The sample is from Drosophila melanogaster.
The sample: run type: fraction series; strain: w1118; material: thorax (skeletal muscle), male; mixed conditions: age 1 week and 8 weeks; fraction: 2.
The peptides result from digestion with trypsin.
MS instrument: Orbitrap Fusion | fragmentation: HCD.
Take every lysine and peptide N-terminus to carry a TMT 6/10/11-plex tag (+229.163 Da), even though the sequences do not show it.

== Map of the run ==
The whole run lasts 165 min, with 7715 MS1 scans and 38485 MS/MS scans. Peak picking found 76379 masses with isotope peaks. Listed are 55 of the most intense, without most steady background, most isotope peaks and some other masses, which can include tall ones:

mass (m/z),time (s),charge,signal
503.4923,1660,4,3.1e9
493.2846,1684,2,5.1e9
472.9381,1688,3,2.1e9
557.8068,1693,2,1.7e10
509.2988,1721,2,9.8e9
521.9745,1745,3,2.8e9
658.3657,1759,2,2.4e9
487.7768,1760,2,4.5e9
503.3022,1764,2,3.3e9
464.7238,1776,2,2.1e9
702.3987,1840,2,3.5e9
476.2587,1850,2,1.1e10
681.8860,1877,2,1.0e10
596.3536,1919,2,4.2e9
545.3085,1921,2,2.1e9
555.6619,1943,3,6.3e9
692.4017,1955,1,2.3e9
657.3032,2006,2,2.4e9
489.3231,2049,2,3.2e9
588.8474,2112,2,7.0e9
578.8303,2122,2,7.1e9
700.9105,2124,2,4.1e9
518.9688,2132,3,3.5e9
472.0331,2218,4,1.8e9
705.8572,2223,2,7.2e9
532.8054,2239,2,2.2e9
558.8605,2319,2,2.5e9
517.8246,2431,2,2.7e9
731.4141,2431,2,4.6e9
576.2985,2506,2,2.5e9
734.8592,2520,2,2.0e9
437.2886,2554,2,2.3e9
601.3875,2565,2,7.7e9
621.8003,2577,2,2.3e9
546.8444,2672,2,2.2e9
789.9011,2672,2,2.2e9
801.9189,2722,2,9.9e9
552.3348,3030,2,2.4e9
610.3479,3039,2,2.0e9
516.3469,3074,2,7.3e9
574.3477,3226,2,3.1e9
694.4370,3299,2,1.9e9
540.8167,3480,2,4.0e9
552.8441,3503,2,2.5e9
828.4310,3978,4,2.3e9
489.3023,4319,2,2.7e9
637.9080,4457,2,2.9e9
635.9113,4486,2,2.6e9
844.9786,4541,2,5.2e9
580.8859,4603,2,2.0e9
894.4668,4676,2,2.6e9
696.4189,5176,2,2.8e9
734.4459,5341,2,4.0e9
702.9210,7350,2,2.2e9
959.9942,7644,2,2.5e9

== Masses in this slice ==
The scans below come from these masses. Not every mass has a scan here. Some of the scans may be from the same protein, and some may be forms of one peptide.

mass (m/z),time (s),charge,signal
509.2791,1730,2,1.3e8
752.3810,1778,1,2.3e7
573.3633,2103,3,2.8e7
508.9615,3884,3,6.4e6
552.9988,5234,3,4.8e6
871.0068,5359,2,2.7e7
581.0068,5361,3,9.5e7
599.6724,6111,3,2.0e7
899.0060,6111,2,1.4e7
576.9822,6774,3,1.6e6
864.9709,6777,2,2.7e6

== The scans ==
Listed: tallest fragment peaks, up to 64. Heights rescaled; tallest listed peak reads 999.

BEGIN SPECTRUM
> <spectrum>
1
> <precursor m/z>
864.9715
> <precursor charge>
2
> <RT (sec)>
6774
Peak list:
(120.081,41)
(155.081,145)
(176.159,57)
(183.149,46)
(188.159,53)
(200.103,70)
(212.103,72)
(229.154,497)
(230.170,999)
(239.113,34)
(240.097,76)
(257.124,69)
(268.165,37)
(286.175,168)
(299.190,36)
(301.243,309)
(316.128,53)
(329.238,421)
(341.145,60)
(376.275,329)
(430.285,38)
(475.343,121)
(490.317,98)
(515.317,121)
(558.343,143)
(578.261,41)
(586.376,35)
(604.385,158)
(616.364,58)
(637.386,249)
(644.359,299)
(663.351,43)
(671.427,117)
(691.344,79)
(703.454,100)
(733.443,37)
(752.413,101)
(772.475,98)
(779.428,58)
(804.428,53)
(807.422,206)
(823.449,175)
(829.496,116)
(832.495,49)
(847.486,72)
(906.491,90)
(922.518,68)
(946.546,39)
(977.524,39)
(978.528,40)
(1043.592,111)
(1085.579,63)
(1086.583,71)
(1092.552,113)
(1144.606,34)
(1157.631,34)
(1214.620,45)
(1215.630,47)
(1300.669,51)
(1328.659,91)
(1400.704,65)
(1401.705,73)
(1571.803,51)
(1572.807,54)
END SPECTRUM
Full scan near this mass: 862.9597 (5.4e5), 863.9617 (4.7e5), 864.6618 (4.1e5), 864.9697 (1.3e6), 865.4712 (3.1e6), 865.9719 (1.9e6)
Identified fragments: 120.081 imm F | 230.170 cleaved tag | 301.243 a(1)+ | 329.238 b(1)+ | 376.275 y(1)+ | 490.317 y(2)+ | 515.317 b(2)+ | 578.261 int WEYV | 616.364 a(3)+ | 637.386 y(3)+ | 644.359 b(3)+ | 752.413 y(4)+ | 779.428 a(4)+ | 807.422 b(4)+ | 823.449 y(5)+ | 906.491 b(5)+ | 922.518 y(6)+ | 977.524 b(6)+ | 978.528 b(6)+ 13C | 1085.579 y(7)+ | 1086.583 y(7)+ 13C | 1092.552 b(7)+ | 1214.620 y(8)+ | 1215.630 y(8)+ 13C | 1400.704 y(9)+ | 1401.705 y(9)+ 13C
Assignment: VWEYVADFNK
Reliability: 99%

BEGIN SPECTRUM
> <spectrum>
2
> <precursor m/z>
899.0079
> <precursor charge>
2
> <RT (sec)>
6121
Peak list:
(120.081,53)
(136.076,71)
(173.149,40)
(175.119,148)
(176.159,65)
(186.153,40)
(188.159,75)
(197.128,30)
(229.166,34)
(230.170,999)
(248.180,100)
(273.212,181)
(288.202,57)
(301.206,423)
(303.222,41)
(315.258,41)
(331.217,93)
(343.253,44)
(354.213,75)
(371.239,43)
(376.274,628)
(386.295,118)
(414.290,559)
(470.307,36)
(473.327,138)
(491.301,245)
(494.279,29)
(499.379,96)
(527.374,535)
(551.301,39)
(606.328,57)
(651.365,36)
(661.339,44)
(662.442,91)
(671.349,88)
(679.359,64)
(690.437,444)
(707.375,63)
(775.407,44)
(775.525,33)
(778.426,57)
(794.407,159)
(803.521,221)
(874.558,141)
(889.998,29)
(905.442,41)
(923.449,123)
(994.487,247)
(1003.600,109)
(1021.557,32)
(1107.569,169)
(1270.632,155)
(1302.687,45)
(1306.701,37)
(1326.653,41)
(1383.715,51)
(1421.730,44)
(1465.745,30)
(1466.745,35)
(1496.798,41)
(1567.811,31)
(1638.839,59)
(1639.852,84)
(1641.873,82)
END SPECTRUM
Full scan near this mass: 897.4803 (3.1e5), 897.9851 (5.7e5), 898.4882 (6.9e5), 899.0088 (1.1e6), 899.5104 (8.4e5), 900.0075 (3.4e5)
Identified fragments: 136.076 imm Y | 230.170 cleaved tag | 273.212 a(1)+ | 301.206 b(1)+ | 376.274 y(1)+ | 386.295 a(2)+ | 414.290 b(2)+ | 491.301 y(2)+ | 499.379 a(3)+ | 527.374 b(3)+ | 606.328 y(3)+ | 662.442 a(4)+ | 690.437 b(4)+ | 707.375 y(4)+ | 775.525 a(5)+ | 794.407 y(5)+ | 803.521 b(5)+ | 874.558 b(6)+ | 889.998 parent-H2O++ | 905.442 y(6)-H2O+ | 923.449 y(6)+ | 994.487 y(7)+ | 1003.600 b(7)+ | 1107.569 y(8)+ | 1270.632 y(9)+ | 1306.701 b(10)+ | 1383.715 y(10)+ | 1421.730 b(11)+ | 1496.798 y(11)+
Assignment: ALLYLAESTDDK
Reliability: 99%

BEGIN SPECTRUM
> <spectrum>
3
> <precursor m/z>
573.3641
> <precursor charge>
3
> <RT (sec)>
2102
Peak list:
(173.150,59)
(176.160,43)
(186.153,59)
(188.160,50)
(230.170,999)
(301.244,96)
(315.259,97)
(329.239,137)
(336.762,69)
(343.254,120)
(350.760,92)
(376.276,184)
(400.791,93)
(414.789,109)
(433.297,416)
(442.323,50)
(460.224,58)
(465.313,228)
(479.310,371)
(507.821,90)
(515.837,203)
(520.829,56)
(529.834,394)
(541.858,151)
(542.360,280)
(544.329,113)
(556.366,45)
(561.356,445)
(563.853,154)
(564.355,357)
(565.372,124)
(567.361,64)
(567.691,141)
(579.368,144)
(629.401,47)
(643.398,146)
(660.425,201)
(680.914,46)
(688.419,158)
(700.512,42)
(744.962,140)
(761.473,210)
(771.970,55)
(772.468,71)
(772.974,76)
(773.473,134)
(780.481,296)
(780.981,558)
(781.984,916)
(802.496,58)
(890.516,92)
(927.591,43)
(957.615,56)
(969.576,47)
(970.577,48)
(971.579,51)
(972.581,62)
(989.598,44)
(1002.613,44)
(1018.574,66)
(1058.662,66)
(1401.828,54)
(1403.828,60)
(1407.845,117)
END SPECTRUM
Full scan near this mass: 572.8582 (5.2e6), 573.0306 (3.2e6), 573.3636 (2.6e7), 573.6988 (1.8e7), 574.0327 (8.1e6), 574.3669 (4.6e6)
Identified fragments: 230.170 cleaved tag | 315.259 a(1)+ | 343.254 b(1)+ | 350.760 b(2)++ | 376.276 y(1)+ | 414.789 b(3)++ | 433.297 y(2)+ | 479.310 b(4)++ | 520.829 b(5)-H2O++ | 529.834 b(5)++ | 544.329 y(3)-NH3+ | 561.356 y(3)+ | 567.361 parent-H2O+++ | 567.691 parent-NH3+++ | 579.368 b(6)++ | 643.398 b(7)++ | 660.425 y(4)+ | 688.419 y(8)++ | 700.512 b(2)+ | 761.473 y(5)+ | 890.516 y(6)+ | 957.615 b(4)+ | 1018.574 y(7)+ | 1058.662 b(5)+
Assignment: LKQETVQGK
Reliability: 99%

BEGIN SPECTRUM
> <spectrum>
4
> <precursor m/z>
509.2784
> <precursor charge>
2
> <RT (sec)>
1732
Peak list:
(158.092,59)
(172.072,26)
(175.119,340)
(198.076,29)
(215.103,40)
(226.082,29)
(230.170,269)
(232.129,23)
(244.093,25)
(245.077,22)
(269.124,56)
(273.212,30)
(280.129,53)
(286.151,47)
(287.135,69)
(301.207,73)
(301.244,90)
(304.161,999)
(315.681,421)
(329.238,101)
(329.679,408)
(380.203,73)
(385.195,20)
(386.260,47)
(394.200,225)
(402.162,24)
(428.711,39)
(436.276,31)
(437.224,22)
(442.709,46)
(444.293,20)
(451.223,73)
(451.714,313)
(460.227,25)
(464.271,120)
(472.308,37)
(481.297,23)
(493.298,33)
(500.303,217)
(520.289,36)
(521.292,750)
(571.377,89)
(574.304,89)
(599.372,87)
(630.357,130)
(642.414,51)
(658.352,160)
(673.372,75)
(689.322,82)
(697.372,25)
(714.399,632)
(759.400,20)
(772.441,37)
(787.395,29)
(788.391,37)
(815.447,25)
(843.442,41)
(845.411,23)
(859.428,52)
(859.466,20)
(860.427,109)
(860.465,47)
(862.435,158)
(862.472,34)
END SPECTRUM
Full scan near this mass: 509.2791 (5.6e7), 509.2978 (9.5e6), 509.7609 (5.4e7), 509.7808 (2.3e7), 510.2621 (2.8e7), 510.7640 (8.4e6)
Identified fragments: 158.092 y(1)-NH3+ | 175.119 y(1)+ | 230.170 cleaved tag | 286.151 y(2)-H2O+ | 287.135 y(2)-NH3+ | 301.244 a(1)+ | 304.161 y(2)+ | 329.238 b(1)+ | 386.260 b(2)+ | 402.162 y(3)-NH3+ | 472.308 a(3)+ | 500.303 b(3)+ | 571.377 a(4)+ | 599.372 b(4)+ | 689.322 y(6)+ | 697.372 b(5)-NH3+ | 714.399 b(5)+ | 815.447 a(6)+ | 843.442 b(6)+
Assignment: VGNVDER
Reliability: 99%

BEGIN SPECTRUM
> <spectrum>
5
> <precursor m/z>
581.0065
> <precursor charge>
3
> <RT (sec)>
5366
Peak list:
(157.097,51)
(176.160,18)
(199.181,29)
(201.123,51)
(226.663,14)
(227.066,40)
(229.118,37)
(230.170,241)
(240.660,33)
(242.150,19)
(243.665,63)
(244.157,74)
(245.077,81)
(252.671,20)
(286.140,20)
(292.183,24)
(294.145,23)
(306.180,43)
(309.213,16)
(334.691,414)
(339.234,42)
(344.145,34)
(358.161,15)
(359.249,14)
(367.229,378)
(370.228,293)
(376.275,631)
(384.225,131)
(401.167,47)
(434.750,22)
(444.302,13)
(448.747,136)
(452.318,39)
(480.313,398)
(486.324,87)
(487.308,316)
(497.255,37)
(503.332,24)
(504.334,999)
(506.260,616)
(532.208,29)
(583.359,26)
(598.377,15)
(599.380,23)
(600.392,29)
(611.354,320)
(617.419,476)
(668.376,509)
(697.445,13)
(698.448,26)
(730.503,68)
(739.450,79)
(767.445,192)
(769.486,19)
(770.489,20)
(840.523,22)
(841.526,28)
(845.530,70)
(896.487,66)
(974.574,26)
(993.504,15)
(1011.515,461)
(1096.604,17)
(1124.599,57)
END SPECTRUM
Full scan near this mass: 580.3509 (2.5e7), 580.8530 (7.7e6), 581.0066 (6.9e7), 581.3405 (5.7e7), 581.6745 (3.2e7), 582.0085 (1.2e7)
Identified fragments: 157.097 int GV | 201.123 int VE-CO | 227.066 int ED-H2O | 229.118 int VE | 230.170 cleaved tag | 240.660 b(2)++ | 242.150 int LQ | 244.157 y(2)-NH3++ | 245.077 int ED | 252.671 y(2)++ | 286.140 int GVE | 306.180 b(3)++ | 309.213 y(3)++ | 334.691 b(4)++ | 339.234 a(1)+ | 344.145 int VED | 358.161 int EDL | 359.249 y(1)-NH3+ | 367.229 b(1)+ | 376.275 y(1)+ | 384.225 b(5)++ | 401.167 int GVED | 448.747 b(6)++ | 452.318 a(2)+ | 480.313 b(2)+ | 486.324 y(2)-H2O+ | 487.308 y(2)-NH3+ | 497.255 b(7)-H2O++ | 504.334 y(2)+ | 506.260 b(7)++ | 583.359 a(3)+ | 600.392 y(3)-NH3+ | 611.354 b(3)+ | 617.419 y(3)+ | 668.376 b(4)+ | 730.503 y(4)+ | 739.450 a(5)+ | 767.445 b(5)+ | 845.530 y(5)+ | 896.487 b(6)+ | 974.574 y(6)+ | 993.504 b(7)-H2O+ | 1011.515 b(7)+ | 1096.604 a(8)+ | 1124.599 b(8)+
Assignment: HLMGVEDLLQK
Reliability: 99%

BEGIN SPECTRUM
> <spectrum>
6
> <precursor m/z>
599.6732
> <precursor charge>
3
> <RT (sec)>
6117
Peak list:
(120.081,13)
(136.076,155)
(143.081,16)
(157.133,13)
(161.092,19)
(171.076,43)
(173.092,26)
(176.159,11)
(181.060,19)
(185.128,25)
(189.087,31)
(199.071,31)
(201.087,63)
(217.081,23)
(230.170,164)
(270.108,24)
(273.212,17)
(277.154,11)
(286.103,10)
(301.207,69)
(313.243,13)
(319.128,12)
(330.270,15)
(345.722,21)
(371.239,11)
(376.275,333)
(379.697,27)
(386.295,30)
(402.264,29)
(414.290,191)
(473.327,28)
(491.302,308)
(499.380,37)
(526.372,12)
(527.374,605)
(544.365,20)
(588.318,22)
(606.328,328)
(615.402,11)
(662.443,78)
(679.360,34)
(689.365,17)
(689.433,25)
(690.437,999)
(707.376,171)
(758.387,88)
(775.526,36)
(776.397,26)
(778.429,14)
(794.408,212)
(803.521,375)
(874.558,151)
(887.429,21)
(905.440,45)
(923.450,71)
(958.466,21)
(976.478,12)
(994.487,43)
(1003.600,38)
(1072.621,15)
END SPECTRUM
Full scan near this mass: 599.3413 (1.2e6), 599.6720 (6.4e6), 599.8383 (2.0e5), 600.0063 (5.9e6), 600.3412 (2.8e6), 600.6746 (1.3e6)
Same neutral mass as scan 2, in a different charge state and at about the same time. Shared peaks include that scan's b(7)+, y(1)+, y(2)+, y(3)+, y(4)+, y(5)+, y(6)+ and y(7)+.
Identified fragments: 136.076 imm Y | 157.133 int LA-CO | 161.092 int ST-CO | 171.076 int ST-H2O | 173.092 int AE-CO | 185.128 int LA | 189.087 int ST | 199.071 int ES-H2O | 201.087 int AE | 217.081 int ES | 230.170 cleaved tag | 273.212 a(1)+ | 277.154 int LY | 301.207 b(1)+ | 376.275 y(1)+ | 386.295 a(2)+ | 414.290 b(2)+ | 491.302 y(2)+ | 499.380 a(3)+ | 527.374 b(3)+ | 588.318 y(3)-H2O+ | 606.328 y(3)+ | 662.443 a(4)+ | 689.365 y(4)-H2O+ | 690.437 b(4)+ | 707.376 y(4)+ | 775.526 a(5)+ | 776.397 y(5)-H2O+ | 794.408 y(5)+ | 803.521 b(5)+ | 874.558 b(6)+ | 905.440 y(6)-H2O+ | 923.450 y(6)+ | 976.478 y(7)-H2O+ | 994.487 y(7)+ | 1003.600 b(7)+ | 1072.621 b(8)-H2O+
Assignment: ALLYLAESTDDK
Reliability: 99%

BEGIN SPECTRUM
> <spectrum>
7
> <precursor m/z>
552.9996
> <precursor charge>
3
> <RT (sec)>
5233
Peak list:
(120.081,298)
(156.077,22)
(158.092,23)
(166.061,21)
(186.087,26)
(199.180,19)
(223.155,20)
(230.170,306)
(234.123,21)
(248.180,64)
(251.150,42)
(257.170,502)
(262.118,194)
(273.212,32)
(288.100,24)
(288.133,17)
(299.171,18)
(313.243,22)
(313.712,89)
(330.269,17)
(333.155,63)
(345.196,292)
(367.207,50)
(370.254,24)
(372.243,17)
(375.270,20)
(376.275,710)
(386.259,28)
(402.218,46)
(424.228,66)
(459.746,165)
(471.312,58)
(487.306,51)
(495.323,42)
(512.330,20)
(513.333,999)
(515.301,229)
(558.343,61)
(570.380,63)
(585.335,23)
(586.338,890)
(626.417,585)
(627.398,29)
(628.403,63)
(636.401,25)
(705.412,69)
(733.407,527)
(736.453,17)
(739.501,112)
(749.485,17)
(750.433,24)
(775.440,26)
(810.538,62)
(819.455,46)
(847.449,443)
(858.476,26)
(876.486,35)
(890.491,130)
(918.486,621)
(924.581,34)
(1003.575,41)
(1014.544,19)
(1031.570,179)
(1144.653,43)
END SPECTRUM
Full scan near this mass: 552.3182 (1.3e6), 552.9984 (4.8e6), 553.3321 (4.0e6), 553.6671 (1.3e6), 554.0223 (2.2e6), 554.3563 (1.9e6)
Identified fragments: 120.081 imm F | 158.092 int NA-CO | 186.087 int NA | 223.155 int IH-CO | 230.170 cleaved tag | 234.123 int FN-CO | 251.150 int IH | 257.170 y(2)++ | 262.118 int FN | 299.171 int NAI | 313.712 y(3)++ | 333.155 int AFN | 345.196 b(1)+ | 370.254 y(4)++ | 376.275 y(1)+ | 402.218 b(2)+ | 487.306 a(3)+ | 495.323 y(2)-H2O+ | 513.333 y(2)+ | 515.301 b(3)+ | 558.343 a(4)+ | 586.338 b(4)+ | 626.417 y(3)+ | 705.412 a(5)+ | 733.407 b(5)+ | 739.501 y(4)+ | 810.538 y(5)+ | 819.455 a(6)+ | 847.449 b(6)+ | 890.491 a(7)+ | 918.486 b(7)+ | 924.581 y(6)+ | 1003.575 a(8)+ | 1014.544 b(8)-NH3+ | 1031.570 b(8)+ | 1144.653 b(9)+
Assignment: DGLAFNAIIHK
Reliability: 99%

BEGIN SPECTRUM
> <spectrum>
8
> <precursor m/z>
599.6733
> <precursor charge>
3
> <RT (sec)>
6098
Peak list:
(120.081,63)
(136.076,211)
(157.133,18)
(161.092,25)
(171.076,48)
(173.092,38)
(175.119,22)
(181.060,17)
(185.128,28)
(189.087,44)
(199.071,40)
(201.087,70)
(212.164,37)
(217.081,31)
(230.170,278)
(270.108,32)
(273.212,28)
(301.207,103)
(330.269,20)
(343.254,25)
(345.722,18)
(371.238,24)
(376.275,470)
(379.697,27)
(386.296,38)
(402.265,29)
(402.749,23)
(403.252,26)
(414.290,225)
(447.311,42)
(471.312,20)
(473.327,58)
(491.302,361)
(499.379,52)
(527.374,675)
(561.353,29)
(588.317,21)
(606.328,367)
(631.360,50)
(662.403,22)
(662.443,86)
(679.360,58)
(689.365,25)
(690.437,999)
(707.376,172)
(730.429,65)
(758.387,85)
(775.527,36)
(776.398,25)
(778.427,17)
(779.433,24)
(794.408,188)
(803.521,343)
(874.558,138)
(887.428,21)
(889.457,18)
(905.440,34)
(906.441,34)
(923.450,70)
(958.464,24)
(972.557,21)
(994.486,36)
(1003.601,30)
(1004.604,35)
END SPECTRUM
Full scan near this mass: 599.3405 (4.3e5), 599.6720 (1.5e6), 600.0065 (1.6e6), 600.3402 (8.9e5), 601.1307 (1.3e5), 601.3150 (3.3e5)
Same precursor as scan 6 and at about the same time. Recurring here: scan 6's b(7)+, y(1)+, y(2)+, y(3)+, y(4)+, y(5)+, y(6)+ and y(7)+.
Identified fragments: 136.076 imm Y | 157.133 int LA-CO | 161.092 int ST-CO | 171.076 int ST-H2O | 173.092 int AE-CO | 185.128 int LA | 189.087 int ST | 199.071 int ES-H2O | 201.087 int AE | 217.081 int ES | 230.170 cleaved tag | 273.212 a(1)+ | 301.207 b(1)+ | 376.275 y(1)+ | 386.296 a(2)+ | 414.290 b(2)+ | 491.302 y(2)+ | 499.379 a(3)+ | 527.374 b(3)+ | 588.317 y(3)-H2O+ | 606.328 y(3)+ | 662.443 a(4)+ | 689.365 y(4)-H2O+ | 690.437 b(4)+ | 707.376 y(4)+ | 775.527 a(5)+ | 776.398 y(5)-H2O+ | 794.408 y(5)+ | 803.521 b(5)+ | 874.558 b(6)+ | 905.440 y(6)-H2O+ | 906.441 y(6)-H2O+ 13C | 923.450 y(6)+ | 994.486 y(7)+ | 1003.601 b(7)+ | 1004.604 b(7)+ 13C
Assignment: ALLYLAESTDDK
Reliability: 99%

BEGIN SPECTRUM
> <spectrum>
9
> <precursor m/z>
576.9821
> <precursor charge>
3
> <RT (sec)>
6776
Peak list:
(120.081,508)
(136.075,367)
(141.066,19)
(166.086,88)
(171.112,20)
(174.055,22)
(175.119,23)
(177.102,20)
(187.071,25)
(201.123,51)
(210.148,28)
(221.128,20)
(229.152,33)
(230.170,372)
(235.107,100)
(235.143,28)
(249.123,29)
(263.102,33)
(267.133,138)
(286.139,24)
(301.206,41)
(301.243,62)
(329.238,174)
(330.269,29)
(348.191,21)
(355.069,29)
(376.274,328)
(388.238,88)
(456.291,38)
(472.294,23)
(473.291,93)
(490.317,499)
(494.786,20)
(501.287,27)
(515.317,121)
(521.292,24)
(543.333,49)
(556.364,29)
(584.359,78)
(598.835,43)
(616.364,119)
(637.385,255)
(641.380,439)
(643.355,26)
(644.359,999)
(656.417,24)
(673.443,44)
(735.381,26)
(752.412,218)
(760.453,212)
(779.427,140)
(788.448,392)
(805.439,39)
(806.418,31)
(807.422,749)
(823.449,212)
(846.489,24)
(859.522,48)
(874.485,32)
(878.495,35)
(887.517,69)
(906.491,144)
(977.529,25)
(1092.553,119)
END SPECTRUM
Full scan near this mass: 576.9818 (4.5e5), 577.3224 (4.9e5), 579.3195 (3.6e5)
Same neutral mass as scan 1, in a different charge state and at about the same time. Shared peaks include that scan's b(5)+, b(6)+, b(7)+, y(1)+, y(2)+, y(3)+, y(4)+ and y(5)+.
Identified fragments: 120.081 imm F | 136.075 imm Y | 171.112 int VA | 187.071 int AD | 230.170 cleaved tag | 235.107 int DF-CO | 263.102 int DF | 286.139 int VAD | 301.243 a(1)+ | 329.238 b(1)+ | 376.274 y(1)+ | 473.291 y(2)-NH3+ | 490.317 y(2)+ | 515.317 b(2)+ | 616.364 a(3)+ | 637.385 y(3)+ | 644.359 b(3)+ | 735.381 y(4)-NH3+ | 752.412 y(4)+ | 779.427 a(4)+ | 805.439 y(5)-H2O+ | 806.418 y(5)-NH3+ | 807.422 b(4)+ | 823.449 y(5)+ | 878.495 a(5)+ | 906.491 b(5)+ | 977.529 b(6)+ | 1092.553 b(7)+
Assignment: VWEYVADFNK
Reliability: 99%

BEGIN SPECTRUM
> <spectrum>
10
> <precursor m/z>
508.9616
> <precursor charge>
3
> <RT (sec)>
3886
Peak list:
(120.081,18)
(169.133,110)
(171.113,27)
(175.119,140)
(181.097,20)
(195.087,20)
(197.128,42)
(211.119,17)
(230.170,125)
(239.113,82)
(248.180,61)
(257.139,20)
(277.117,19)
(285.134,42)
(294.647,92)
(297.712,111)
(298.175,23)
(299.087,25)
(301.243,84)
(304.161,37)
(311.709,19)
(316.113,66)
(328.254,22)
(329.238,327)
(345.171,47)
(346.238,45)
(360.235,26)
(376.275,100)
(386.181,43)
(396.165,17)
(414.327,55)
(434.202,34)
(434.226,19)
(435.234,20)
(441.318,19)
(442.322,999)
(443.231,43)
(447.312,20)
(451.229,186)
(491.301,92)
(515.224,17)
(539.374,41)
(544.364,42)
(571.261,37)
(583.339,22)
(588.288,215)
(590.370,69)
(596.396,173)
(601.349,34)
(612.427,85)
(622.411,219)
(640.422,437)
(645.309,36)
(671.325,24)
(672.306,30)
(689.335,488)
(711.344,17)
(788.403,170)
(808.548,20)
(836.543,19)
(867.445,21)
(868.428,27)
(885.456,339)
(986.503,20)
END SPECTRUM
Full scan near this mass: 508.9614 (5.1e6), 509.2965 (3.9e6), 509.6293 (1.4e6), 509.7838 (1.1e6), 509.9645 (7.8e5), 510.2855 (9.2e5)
Identified fragments: 120.081 imm F | 169.133 int PV-CO | 175.119 y(1)+ | 197.128 int PV | 211.119 int TH-CO | 230.170 cleaved tag | 239.113 int TH | 257.139 int HF-CO | 277.117 int FE | 285.134 int HF | 294.647 y(4)++ | 298.175 int TPV | 301.243 a(1)+ | 304.161 y(2)+ | 329.238 b(1)+ | 345.171 y(5)++ | 386.181 int THF | 414.327 a(2)+ | 434.202 y(3)-NH3+ | 434.226 y(7)-H2O++ | 435.234 int PVTH | 442.322 b(2)+ | 443.231 y(7)++ | 451.229 y(3)+ | 515.224 int THFE | 539.374 b(3)+ | 571.261 y(4)-NH3+ | 588.288 y(4)+ | 612.427 a(4)+ | 622.411 b(4)-H2O+ | 640.422 b(4)+ | 671.325 y(5)-H2O+ | 672.306 y(5)-NH3+ | 689.335 y(5)+ | 711.344 int PVTHFE | 788.403 y(6)+ | 808.548 a(6)+ | 836.543 b(6)+ | 867.445 y(7)-H2O+ | 868.428 y(7)-NH3+ | 885.456 y(7)+ | 986.503 y(8)+
Assignment: VLPTPVTHFER
Reliability: 99%

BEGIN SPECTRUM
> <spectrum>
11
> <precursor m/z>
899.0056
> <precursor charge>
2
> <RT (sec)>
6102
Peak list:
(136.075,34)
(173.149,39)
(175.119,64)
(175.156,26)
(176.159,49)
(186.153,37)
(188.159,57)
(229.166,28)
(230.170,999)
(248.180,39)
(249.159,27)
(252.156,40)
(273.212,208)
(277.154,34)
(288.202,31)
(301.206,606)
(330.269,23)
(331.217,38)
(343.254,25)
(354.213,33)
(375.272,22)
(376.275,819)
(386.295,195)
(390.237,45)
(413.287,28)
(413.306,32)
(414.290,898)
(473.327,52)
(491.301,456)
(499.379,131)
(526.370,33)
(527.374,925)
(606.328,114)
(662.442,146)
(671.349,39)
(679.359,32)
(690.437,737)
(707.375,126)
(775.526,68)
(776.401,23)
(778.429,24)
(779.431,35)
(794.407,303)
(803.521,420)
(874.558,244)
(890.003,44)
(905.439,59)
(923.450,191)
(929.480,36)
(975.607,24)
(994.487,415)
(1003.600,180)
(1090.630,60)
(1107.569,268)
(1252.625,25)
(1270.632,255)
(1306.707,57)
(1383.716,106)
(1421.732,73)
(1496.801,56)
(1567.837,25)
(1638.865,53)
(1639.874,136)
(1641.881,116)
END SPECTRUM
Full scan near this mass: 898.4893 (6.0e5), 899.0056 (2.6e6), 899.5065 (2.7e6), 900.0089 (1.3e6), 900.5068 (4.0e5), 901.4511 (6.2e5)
The same neutral mass as scan 6, in a different charge state and at about the same time. Shared peaks include scan 6's b(7)+, y(1)+, y(2)+, y(3)+, y(4)+, y(5)+, y(6)+ and y(7)+.
Identified fragments: 136.075 imm Y | 230.170 cleaved tag | 249.159 int LY-CO | 273.212 a(1)+ | 277.154 int LY | 301.206 b(1)+ | 376.275 y(1)+ | 386.295 a(2)+ | 390.237 int LLY | 414.290 b(2)+ | 491.301 y(2)+ | 499.379 a(3)+ | 527.374 b(3)+ | 606.328 y(3)+ | 662.442 a(4)+ | 690.437 b(4)+ | 707.375 y(4)+ | 775.526 a(5)+ | 776.401 y(5)-H2O+ | 794.407 y(5)+ | 803.521 b(5)+ | 874.558 b(6)+ | 890.003 parent-H2O++ | 905.439 y(6)-H2O+ | 923.450 y(6)+ | 975.607 a(7)+ | 994.487 y(7)+ | 1003.600 b(7)+ | 1090.630 b(8)+ | 1107.569 y(8)+ | 1252.625 y(9)-H2O+ | 1270.632 y(9)+ | 1306.707 b(10)+ | 1383.716 y(10)+ | 1421.732 b(11)+ | 1496.801 y(11)+
Assignment: ALLYLAESTDDK
Reliability: 99%

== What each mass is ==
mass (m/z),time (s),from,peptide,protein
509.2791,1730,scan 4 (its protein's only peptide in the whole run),VGNVDER,Methionine aminopeptidase (H1UUC3) (rests on one peptide)
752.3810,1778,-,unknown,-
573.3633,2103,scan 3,LKQETVQGK,beta-Spec
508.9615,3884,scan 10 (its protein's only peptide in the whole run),VLPTPVTHFER,CG4951 (rests on one peptide)
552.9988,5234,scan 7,DGLAFNAIIHK,beta-Spec
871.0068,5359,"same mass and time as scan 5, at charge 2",HLMGVEDLLQK,beta-Spec
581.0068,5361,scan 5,HLMGVEDLLQK,beta-Spec
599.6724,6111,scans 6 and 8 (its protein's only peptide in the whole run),ALLYLAESTDDK,MIP29410p1 (F0JAR5) (rests on one peptide)
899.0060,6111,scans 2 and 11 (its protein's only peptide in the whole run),ALLYLAESTDDK,MIP29410p1 (F0JAR5) (rests on one peptide)
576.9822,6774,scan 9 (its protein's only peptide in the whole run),VWEYVADFNK,AT03632p (Q8T4C9) (rests on one peptide)
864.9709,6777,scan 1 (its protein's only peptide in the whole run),VWEYVADFNK,AT03632p (Q8T4C9) (rests on one peptide)

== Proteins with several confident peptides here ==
- Scans 3, 5 and 7: 3 peptides of Spectrin beta chain (beta-Spec, Q00963). These scans cover residues 200-210, 276-284 and 555-565 of its 2291 residues.